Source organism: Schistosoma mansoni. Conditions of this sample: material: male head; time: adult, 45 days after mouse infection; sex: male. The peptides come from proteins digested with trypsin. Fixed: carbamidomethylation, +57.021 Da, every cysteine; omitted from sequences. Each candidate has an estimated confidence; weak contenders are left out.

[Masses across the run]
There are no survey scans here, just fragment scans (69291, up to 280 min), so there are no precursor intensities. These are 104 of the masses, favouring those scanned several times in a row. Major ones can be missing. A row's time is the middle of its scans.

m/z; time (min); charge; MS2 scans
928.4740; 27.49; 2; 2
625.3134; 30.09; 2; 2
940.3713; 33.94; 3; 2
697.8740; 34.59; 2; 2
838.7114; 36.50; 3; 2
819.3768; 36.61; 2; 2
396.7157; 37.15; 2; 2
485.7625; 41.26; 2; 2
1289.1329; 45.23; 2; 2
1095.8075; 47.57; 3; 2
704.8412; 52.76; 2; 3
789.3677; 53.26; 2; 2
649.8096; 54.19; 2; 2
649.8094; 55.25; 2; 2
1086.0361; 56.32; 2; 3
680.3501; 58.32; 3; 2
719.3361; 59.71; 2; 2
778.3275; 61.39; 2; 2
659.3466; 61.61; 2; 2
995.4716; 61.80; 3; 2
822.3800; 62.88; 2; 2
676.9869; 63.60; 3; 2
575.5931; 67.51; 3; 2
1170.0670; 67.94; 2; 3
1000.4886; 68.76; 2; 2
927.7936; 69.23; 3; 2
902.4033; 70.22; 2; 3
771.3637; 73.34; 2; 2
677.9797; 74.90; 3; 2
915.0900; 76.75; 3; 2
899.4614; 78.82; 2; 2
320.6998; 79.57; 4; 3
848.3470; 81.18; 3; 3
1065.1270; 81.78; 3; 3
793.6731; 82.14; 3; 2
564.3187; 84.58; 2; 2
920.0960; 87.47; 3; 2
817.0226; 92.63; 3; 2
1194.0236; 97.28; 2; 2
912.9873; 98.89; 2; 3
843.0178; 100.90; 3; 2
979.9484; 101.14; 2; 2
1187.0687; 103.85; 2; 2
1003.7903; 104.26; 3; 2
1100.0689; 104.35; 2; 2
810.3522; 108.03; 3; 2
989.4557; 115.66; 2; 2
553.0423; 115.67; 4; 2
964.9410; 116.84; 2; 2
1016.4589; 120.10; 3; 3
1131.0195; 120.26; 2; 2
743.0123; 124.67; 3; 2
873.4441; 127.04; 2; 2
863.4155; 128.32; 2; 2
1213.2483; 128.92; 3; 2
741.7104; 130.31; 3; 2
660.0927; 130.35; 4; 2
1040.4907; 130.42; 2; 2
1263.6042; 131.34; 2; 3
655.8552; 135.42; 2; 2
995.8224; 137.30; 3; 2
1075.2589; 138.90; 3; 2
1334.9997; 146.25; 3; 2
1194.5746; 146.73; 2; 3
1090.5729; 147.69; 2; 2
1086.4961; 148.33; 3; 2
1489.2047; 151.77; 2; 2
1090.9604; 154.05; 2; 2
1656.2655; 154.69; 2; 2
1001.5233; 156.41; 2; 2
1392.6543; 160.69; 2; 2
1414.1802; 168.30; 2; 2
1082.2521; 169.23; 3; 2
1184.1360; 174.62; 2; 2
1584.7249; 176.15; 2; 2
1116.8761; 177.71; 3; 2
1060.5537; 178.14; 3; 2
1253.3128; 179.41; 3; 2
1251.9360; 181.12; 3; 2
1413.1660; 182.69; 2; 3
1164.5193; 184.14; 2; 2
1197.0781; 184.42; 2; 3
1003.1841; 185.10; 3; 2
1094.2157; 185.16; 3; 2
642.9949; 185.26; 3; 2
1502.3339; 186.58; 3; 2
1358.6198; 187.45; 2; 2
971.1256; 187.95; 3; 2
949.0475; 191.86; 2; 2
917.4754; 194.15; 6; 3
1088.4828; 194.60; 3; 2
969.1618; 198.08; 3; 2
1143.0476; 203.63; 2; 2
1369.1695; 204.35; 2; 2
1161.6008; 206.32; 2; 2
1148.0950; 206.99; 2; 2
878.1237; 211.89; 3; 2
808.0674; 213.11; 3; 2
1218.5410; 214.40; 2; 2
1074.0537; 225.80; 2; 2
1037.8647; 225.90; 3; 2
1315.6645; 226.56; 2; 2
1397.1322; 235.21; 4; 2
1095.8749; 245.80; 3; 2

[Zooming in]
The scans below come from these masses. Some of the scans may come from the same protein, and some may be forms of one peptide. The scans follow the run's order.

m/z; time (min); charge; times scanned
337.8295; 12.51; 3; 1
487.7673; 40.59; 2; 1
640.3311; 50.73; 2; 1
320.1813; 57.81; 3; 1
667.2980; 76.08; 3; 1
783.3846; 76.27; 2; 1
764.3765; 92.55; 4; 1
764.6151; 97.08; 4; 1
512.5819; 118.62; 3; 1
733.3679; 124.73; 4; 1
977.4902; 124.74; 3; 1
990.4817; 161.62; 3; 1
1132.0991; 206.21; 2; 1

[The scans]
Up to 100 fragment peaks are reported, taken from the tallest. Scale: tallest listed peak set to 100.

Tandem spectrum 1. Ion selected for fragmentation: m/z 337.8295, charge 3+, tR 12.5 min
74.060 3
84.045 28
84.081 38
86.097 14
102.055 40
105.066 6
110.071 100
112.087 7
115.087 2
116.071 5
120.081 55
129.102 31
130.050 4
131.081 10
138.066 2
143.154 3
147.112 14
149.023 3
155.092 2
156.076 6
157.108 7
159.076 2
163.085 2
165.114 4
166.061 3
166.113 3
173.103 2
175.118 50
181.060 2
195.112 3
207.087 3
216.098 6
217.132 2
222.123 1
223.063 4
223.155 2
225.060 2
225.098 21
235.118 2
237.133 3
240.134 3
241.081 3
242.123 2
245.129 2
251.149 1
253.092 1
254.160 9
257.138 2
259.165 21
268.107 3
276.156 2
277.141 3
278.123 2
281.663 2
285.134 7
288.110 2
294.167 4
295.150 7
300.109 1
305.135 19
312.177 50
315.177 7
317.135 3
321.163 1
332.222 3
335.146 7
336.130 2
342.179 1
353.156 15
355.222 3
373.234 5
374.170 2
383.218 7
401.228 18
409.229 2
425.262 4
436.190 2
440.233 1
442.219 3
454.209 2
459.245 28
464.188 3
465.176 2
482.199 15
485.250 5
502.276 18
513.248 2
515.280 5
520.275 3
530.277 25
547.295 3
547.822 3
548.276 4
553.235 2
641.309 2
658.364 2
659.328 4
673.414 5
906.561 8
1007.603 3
Putative IDs:
1. HSQEAFHR (prob. 99%)
Source protein: Antigenic integral membrane glycoprotein (P23126)
Assignments:
- 110.071: immonium H
- 120.081: immonium F
- 175.118: y1
- 312.177: y2
- 102.055: immonium E
- 84.045: immonium E-H2O
- 459.245: y3
- 530.277: y4
- 225.098: b2
- 482.199: b4
- 353.156: b3
- 295.150: y2-NH3
- 285.134: internal FH
- 112.087: immonium R-NH3
- 335.146: b3-H2O
- 157.108: y1-H2O
- 216.098: internal SQ
- 294.167: y2-H2O
- 659.328: y5
- 207.087: b2-H2O
- 464.188: b4-H2O
- 442.219: y3-NH3
- 553.235: b5
- 257.138: internal FH-CO
- 336.130: b3-NH3
- 465.176: b4-NH3
- 641.309: y5-H2O
- 321.163: y5-H2O^2

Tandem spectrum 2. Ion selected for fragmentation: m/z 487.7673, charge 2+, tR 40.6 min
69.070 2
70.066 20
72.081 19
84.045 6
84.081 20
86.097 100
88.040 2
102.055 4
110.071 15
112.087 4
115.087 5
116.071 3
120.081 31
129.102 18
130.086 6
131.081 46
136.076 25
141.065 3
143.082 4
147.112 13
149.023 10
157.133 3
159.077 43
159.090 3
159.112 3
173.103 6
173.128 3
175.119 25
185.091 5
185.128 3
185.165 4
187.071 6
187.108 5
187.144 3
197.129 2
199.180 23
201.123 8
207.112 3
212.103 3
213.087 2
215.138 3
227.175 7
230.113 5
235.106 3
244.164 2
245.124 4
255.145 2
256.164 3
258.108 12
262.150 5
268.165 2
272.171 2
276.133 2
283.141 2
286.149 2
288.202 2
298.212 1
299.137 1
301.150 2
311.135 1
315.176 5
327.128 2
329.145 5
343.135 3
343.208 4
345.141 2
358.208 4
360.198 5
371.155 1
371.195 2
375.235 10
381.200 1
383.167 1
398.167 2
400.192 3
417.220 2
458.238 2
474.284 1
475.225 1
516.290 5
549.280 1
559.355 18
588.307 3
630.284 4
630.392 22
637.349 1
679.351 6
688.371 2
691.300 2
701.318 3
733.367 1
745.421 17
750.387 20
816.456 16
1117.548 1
Putative IDs:
1. SAADAAILSR (prob. 99%)
Source protein: Innexin (inx, A0A3Q0KNK2)
Assignments:
- 86.097: immonium L/I
- 131.081: a2
- 159.077: b2
- 175.119: y1
- 199.180: internal IL-CO
- 630.392: y6
- 559.355: y5
- 745.421: y7
- 816.456: y8
- 258.108: internal AAD
- 375.235: y3
- 201.123: internal LS
- 227.175: internal IL
- 187.071: internal AD
- 115.087: internal AA-CO
- 230.113: b3
- 329.145: internal AADA
- 262.150: y2
- 245.124: y2-NH3
- 112.087: immonium R-NH3
- 358.208: y3-NH3
- 143.082: internal AA
- 157.133: internal AI-CO
- 141.065: b2-H2O
- 185.128: internal AI
- 212.103: b3-H2O
- 256.164: internal AAI
- 173.128: internal LS-CO
- 345.141: b4
- 88.040: immonium D
- 327.128: b4-H2O
- 371.195: internal DAAI
- 398.167: b5-H2O
- 298.212: internal AIL

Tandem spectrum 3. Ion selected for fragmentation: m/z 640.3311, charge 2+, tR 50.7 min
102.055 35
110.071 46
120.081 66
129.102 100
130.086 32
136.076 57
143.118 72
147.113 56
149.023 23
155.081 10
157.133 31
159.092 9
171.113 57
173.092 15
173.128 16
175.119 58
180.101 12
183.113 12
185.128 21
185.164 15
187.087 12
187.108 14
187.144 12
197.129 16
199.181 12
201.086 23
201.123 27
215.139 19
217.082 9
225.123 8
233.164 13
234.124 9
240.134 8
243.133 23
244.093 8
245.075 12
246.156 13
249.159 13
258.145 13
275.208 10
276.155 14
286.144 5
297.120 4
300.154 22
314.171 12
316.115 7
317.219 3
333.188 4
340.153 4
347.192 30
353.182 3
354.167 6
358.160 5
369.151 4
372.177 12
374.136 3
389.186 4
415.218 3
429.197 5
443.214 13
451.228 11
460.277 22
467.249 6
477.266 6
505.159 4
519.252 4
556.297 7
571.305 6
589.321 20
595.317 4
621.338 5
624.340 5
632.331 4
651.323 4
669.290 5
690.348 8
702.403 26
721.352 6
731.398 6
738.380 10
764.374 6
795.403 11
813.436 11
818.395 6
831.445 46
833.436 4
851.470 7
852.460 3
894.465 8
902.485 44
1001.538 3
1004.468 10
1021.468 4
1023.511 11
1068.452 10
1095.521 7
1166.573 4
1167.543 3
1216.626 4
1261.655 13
Putative IDs:
1. LADELNFSDKK (prob. 99%)
Source protein: Eukaryotic translation initiation factor 2 subunit 2 (C4QPK4)
Assignments:
- 129.102: y1-H2O
- 120.081: immonium F
- 147.113: y1
- 102.055: immonium E
- 130.086: y1-NH3
- 157.133: a2
- 300.154: b3
- 185.128: b2
- 275.208: y2
- 738.380: y6
- 851.470: y7
- 1095.521: y9
- 477.266: y4
- 721.352: y6-NH3
- 429.197: b4
- 624.340: y5
- 1166.573: y10

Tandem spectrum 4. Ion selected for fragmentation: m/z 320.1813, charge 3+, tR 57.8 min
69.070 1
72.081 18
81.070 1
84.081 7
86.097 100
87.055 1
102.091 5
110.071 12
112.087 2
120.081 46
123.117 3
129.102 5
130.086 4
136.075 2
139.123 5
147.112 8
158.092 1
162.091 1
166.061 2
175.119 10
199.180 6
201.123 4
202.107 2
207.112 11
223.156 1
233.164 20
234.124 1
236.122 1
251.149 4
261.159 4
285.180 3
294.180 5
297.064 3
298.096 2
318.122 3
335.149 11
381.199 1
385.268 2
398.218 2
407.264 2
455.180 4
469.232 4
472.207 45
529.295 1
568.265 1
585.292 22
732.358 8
Putative IDs:
1. LLFLHCR (prob. 99%)
Source protein: Eukaryotic translation initiation factor 2 subunit 2 (C4QPK4)
Assignments:
- 86.097: immonium L/I
- 120.081: immonium F
- 472.207: y3
- 585.292: y4
- 233.164: internal LF-CO
- 110.071: immonium H
- 335.149: y2
- 175.119: y1
- 732.358: y5
- 199.180: a2
- 251.149: internal LH
- 261.159: internal LF
- 455.180: y3-NH3
- 318.122: y2-NH3
- 298.096: internal HC
- 112.087: immonium R-NH3
- 398.218: internal FLH
- 223.156: internal LH-CO
- 158.092: y1-NH3
- 568.265: y4-NH3

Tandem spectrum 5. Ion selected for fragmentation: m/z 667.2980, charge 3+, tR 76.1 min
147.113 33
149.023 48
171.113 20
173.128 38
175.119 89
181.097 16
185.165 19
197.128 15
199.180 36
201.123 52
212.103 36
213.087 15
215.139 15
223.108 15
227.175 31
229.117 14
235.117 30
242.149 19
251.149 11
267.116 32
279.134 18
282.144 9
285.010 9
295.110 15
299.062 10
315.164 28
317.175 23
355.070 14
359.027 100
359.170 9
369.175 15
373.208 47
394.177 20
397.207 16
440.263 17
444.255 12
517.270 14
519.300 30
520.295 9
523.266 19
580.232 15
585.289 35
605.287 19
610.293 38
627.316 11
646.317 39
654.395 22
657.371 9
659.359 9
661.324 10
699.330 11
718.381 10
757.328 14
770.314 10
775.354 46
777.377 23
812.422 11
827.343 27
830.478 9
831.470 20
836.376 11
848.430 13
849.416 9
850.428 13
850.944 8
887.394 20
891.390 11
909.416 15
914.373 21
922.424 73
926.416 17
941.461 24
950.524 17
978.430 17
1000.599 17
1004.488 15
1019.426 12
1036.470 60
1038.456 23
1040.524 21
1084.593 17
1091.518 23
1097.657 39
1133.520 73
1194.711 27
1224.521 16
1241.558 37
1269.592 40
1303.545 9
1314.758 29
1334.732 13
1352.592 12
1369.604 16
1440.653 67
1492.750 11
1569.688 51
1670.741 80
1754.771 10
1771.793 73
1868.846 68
Putative IDs:
1. MPTTEAQWEEYDSTRR (prob. 99%)
Source protein: Innexin (inx, A0A3Q0KNK2)
Assignments:
- 175.119: y1
- 1670.741: y13
- 1771.793: y14
- 1868.846: y15
- 1440.653: y11
- 1569.688: y12
- 1241.558: y9
- 519.300: y4
- 1038.456: y8-NH3
- 1369.604: y10
- 1224.521: y9-NH3
- 909.416: y7-NH3
- 1352.592: y10-NH3
- 251.149: y4-H2O^2
- 1754.771: y14-NH3
Likely interfering peptide: M[+15.9949]FVELNPDPEK (2+), giving y1 147.113, b2 295.110, y3 373.208, b3 394.177, y5 585.289, y6 699.330, y8 941.461, y9 1040.524

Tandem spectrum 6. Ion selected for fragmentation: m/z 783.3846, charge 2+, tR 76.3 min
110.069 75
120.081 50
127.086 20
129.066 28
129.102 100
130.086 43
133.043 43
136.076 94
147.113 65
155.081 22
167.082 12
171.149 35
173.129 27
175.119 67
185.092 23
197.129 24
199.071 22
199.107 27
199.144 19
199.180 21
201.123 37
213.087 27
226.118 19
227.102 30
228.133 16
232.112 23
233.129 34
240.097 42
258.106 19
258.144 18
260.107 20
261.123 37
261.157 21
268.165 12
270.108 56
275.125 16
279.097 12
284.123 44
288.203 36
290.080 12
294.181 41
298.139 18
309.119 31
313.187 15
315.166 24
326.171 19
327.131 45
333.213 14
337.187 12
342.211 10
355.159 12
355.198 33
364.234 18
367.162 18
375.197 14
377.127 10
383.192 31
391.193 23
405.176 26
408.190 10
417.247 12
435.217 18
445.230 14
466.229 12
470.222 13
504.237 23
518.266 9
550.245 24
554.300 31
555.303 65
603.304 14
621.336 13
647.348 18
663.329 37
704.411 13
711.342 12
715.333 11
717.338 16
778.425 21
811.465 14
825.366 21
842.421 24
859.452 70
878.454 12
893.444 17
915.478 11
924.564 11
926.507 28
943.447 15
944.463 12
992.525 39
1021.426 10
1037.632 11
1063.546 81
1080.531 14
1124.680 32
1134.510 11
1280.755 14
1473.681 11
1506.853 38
Putative IDs:
1. VVCSFNPVIDNSSK (prob. 90%)
Source protein: Elongator complex protein 5 (G4VND4)
Assignments:
- 129.102: y1-H2O
- 859.452: y8
- 147.113: y1
- 120.081: immonium F
- 130.086: y1-NH3
- 133.043: immonium C(cam)
- 663.329: y6
- 171.149: a2
- 842.421: y8-NH3
- 550.245: y5
- 199.144: b2
- 435.217: y4
Likely interfering peptide: GPDYLECEVENGGK (2+), giving b2 155.081, y3 261.157, b3 270.108, y4 375.197, y5 504.237, y6 603.304, y9 1021.426, y10 1134.510

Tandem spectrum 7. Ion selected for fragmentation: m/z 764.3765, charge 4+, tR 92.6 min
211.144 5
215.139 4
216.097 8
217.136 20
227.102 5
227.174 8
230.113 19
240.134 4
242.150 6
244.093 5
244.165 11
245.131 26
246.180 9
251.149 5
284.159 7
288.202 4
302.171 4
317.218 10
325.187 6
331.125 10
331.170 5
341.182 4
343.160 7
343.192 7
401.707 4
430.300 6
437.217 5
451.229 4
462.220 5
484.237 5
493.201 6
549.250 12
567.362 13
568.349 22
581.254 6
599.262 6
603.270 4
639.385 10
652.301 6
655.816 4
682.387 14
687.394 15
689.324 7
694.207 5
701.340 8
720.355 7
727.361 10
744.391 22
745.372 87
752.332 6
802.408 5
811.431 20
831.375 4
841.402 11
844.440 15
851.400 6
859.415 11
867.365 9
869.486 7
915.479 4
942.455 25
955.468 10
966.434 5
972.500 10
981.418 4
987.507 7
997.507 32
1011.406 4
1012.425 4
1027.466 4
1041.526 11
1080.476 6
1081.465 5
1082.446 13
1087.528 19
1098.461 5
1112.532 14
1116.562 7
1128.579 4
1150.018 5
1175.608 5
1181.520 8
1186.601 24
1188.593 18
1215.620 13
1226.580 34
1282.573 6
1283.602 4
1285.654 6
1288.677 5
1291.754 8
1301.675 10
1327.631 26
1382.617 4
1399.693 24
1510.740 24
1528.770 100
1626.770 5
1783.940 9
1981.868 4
Putative IDs:
1. LLSLDDVGNKEDEPEFHEKDPTENGVK (prob. 90%)
Source protein: Eukaryotic translation initiation factor 2 subunit 2 (C4QPK4)
Assignments:
- 744.391: y7
- 859.415: y8
- 841.402: y8-H2O
- 727.361: y7-NH3
- 246.180: y2
- 227.174: b2
- 1116.562: y10
- 987.507: y9
- 1150.018: y20^2
- 1626.770: y14
- 1981.868: y17-H2O
Likely interfering peptide: SLTNDWEDHLAVK (2+), giving b3 302.171, y3 317.218, y4 430.300, y5 567.362, y6 682.387, y7 811.431, y8 997.507, y9 1112.532, y10 1226.580, b11 1282.573, y11 1327.631

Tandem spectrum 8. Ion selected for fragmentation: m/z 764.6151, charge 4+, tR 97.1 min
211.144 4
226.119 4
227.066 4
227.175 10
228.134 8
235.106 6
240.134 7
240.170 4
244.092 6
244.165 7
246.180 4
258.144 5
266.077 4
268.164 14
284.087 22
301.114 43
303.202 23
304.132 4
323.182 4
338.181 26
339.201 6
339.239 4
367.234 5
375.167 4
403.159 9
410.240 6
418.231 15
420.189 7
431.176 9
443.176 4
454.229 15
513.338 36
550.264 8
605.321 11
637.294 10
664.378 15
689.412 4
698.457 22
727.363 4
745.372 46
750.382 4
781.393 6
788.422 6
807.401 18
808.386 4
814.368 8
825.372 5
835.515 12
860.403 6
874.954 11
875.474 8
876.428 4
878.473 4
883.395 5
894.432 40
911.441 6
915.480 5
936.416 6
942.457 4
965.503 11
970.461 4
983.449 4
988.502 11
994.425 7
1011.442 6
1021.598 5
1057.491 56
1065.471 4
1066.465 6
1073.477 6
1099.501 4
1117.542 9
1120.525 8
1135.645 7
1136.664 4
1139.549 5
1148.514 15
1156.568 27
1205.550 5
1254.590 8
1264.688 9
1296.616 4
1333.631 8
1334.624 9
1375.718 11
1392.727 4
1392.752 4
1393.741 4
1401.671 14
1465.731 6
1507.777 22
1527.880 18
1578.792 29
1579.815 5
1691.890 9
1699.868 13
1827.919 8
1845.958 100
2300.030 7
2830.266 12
Relative to scan 7, the neutral mass is about 0.95 Da heavier. Recurring here: scan 7's b2 and y2. Shifted by that mass: that scan's y10 to 1117.542.
Putative IDs:
1. LLSLDDVGNKEDEPEFHEKDPTEN[+0.9840]GVK (prob. 99%)
Source protein: Eukaryotic translation initiation factor 2 subunit 2 (C4QPK4)
Assignments:
- 745.372: y7
- 303.202: y3
- 418.231: y4
- 1401.671: y12
- 988.502: y9
- 227.175: b2
- 1117.542: y10
- 550.264: y10-H2O^2
- 814.368: y14^2
- 1254.590: y11
- 2300.030: y20
- 936.416: y16^2
- 860.403: y8
- 727.363: y7-H2O
- 246.180: y2
- 970.461: b26^3

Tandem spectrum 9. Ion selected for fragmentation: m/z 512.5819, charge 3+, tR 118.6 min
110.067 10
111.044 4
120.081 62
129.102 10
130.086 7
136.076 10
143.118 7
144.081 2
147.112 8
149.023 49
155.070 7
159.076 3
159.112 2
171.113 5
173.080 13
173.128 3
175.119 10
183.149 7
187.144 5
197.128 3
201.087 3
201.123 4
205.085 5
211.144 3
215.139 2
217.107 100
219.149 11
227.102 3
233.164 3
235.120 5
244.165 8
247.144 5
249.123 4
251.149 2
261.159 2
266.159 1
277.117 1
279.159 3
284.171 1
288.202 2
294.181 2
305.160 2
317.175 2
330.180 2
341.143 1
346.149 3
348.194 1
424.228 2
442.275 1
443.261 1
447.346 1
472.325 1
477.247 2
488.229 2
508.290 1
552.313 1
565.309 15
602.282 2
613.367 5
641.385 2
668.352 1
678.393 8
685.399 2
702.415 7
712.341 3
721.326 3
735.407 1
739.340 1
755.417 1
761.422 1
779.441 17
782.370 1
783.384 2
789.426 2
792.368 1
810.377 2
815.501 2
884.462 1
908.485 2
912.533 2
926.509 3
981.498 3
Putative IDs:
1. VAEFIEDMIGM[+15.9949]HK (prob. 40%)
2. DGFFSPENPHLFK as its M+1 isotope (prob. 10%)
3. VAEFIEDM[+15.9949]IGMHK (prob. 5%)
Source protein: Innexin (inx, A0A3Q0KNK2), if the peptide is right
Assignments under the best match:
- 120.081: immonium F
- 129.102: y1-H2O
- 147.112: y1
- 143.118: a2
- 130.086: y1-NH3
- 171.113: b2
- 488.229: y4
- 424.228: y4-CH4SO
- 783.384: y7-CH4SO
- 284.171: y2
- 266.159: y2-H2O
- 668.352: y6-CH4SO
Likely interfering peptide: VFTIGSVFR (2+), giving y1 175.119, b2 247.144, b3 348.194, y4 508.290, y5 565.309, y6 678.393, y7 779.441, y8 926.509

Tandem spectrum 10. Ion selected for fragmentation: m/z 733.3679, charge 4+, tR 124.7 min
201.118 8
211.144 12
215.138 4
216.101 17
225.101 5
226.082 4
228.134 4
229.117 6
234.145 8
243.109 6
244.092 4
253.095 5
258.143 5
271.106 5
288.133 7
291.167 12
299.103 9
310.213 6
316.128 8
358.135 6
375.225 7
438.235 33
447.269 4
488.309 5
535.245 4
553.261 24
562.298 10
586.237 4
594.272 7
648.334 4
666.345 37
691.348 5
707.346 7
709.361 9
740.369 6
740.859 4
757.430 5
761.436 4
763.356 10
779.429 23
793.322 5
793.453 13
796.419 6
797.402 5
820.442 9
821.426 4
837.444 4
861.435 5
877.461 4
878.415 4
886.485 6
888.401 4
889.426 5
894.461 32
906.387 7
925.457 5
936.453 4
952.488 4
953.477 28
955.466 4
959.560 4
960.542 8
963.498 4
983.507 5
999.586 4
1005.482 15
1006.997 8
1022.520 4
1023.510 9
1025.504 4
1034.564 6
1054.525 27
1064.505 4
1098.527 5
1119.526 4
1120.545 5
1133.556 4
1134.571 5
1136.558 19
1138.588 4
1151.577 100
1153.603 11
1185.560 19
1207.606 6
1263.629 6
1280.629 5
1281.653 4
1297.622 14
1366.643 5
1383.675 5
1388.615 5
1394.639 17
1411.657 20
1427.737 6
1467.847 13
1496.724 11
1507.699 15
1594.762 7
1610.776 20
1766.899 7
Putative IDs:
1. AKPLVHDFKDETDNLANQDILDFGSK (prob. 99%)
Source protein: Eukaryotic translation initiation factor 2 subunit 2 (C4QPK4)
Assignments:
- 666.345: y6
- 438.235: y4
- 894.461: y8
- 553.261: y5
- 779.429: y7
- 1610.776: b14
- 1136.558: y10
- 1005.482: y9-NH3
- 291.167: y3
- 1496.724: b13
- 562.298: internal PLVHD
- 709.361: internal PLVHDF
- 234.145: y2
- 1263.629: b11-NH3
- 358.135: internal NQD
- 1207.606: y11
- 310.213: internal PLV
- 740.369: b13-NH3^2
- 1383.675: b25-H2O^2
- 1119.526: y10-NH3
- 535.245: y5-H2O
- 1022.520: y9
- 447.269: internal PLVH
- 648.334: y6-H2O
- 761.436: b7

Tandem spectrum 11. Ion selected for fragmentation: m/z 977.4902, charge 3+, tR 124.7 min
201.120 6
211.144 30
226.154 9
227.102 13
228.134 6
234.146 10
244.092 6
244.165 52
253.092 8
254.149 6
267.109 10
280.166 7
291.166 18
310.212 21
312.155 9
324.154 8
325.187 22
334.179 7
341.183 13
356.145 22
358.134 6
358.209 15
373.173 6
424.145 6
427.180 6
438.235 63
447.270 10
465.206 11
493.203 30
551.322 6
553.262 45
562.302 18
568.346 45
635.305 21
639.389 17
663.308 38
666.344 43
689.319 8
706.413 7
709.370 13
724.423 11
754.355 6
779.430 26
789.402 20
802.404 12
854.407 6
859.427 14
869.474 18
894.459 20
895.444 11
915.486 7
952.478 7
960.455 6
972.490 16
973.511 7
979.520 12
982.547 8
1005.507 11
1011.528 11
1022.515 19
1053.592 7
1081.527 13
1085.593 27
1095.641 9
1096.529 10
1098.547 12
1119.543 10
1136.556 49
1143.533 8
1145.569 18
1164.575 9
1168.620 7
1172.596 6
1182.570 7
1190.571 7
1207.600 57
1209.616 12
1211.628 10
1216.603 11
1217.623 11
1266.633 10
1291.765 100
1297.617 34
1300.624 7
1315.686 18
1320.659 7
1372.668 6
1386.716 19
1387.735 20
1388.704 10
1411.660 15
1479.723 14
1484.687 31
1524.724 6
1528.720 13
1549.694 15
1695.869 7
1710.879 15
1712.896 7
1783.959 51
The same neutral mass as scan 10, in a different charge state and at about the same time. Shared peaks include scan 10's y4, y5, y6, y7, y8, y9, y10 and y11.
Putative IDs:
1. AKPLVHDFKDETDNLANQDILDFGSK (prob. 90%)
Source protein: Eukaryotic translation initiation factor 2 subunit 2 (C4QPK4)
Assignments:
- 438.235: y4
- 1207.600: y11
- 1136.556: y10
- 553.262: y5
- 666.344: y6
- 779.430: y7
- 310.212: internal PLV
- 894.459: y8
- 1022.515: y9
- 562.302: internal PLVHD
- 291.166: y3
- 1479.723: b13-NH3
- 709.370: internal PLVHDF
- 1119.543: y10-NH3
- 234.146: y2
- 447.270: internal PLVH
- 280.166: b3-NH3
- 1190.571: y11-NH3
- 358.134: internal NQD
- 373.173: internal KDE
Likely interfering peptide: VAPEEHPVLLTEAPLNPK (2+), giving y2 244.165, y3 358.209, y5 568.346, b6 663.308, b8 859.427, y8 869.474, b10 1085.593, y10 1095.641, y12 1291.765, b12 1315.686, y16 1783.959

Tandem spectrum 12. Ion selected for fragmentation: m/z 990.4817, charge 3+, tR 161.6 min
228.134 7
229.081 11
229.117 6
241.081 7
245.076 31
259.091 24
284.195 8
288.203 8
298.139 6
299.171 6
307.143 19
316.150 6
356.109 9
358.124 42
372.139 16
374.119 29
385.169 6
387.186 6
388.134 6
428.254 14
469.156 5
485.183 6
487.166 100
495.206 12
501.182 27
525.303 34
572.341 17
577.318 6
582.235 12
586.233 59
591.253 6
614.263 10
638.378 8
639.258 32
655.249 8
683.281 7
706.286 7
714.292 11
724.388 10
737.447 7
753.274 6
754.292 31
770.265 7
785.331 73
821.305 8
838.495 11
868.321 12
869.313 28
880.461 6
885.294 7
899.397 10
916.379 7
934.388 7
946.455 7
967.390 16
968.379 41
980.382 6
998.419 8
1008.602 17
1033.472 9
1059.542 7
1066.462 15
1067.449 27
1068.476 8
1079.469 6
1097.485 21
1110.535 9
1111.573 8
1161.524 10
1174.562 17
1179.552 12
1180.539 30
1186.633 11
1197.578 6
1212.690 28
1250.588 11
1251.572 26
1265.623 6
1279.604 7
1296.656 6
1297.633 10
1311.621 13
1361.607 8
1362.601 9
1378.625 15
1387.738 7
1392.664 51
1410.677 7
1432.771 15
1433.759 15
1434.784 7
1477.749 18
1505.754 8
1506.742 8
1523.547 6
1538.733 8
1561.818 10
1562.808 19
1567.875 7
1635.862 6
Putative IDs:
1. ALSDLSYSDNENVEGYGFGLTVVNHIR (prob. 90%)
Source protein: Innexin (inx, A0A3Q0KNK2)
Assignments:
- 1212.690: y11
- 1008.602: y9
- 1066.462: b10
- 1432.771: y13
- 838.495: y7
- 1561.818: y14
- 1110.535: y20^2
- 638.378: y5
- 288.203: y2
- 737.447: y6
- 387.186: b4

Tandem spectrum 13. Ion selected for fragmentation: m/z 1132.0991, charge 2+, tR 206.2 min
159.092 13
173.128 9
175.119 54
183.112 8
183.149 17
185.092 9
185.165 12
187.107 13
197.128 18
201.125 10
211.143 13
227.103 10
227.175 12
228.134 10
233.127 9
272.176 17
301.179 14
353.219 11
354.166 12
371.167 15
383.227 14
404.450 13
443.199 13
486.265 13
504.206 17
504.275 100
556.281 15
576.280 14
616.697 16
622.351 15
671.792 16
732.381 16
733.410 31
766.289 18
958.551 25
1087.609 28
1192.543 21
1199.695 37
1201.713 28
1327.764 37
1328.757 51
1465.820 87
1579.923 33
Putative IDs:
1. EELGQELHQLQLILDELSR (prob. 90%)
Source protein: Antigenic integral membrane glycoprotein (P23126)
Assignments:
- 504.275: y4
- 175.119: y1
- 1328.757: y11 iso1
- 1199.695: y10
- 1327.764: y11
- 958.551: y8
- 732.381: y6
- 486.265: y4-H2O
- 354.166: b3-H2O

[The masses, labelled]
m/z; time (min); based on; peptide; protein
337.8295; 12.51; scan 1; HSQEAFHR; Antigenic integral membrane glycoprotein (P23126)
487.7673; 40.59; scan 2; SAADAAILSR; inx
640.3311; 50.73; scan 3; LADELNFSDKK; Eukaryotic translation initiation factor 2 subunit 2 (C4QPK4)
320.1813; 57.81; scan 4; LLFLHCR; Eukaryotic translation initiation factor 2 subunit 2 (C4QPK4)
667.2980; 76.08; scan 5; MPTTEAQWEEYDSTRR; inx
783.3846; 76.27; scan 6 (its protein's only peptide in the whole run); VVCSFNPVIDNSSK; Elongator complex protein 5 (G4VND4) (rests on one peptide)
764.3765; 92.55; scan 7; LLSLDDVGNKEDEPEFHEKDPTENGVK; Eukaryotic translation initiation factor 2 subunit 2 (C4QPK4)
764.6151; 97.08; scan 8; LLSLDDVGNKEDEPEFHEKDPTEN[+0.9840]GVK; Eukaryotic translation initiation factor 2 subunit 2 (C4QPK4)
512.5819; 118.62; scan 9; VAEFIEDMIGM[+15.9949]HK (only a guess); inx, if the peptide is right
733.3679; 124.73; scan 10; AKPLVHDFKDETDNLANQDILDFGSK; Eukaryotic translation initiation factor 2 subunit 2 (C4QPK4)
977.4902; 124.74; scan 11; AKPLVHDFKDETDNLANQDILDFGSK; Eukaryotic translation initiation factor 2 subunit 2 (C4QPK4)
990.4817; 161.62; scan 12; ALSDLSYSDNENVEGYGFGLTVVNHIR; inx
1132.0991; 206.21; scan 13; EELGQELHQLQLILDELSR; Antigenic integral membrane glycoprotein (P23126)

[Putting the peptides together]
- Scans 1 and 13: 2 peptides of Antigenic integral membrane glycoprotein (P23126). These scans cover residues 99-106 and 128-146 of its 182 residues.
- Scans 2, 5 and 12: 3 peptides of Innexin (inx, A0A3Q0KNK2). These scans cover residues 88-103, 146-155 and 257-283 of its 453 residues. Scan 9 may belong here too.
- Scans 3, 4, 7, 8, 10 and 11: 4 peptides of Eukaryotic translation initiation factor 2 subunit 2 (C4QPK4). These scans cover residues 16-41, 48-74, 80-90 and 245-251 of its 281 residues.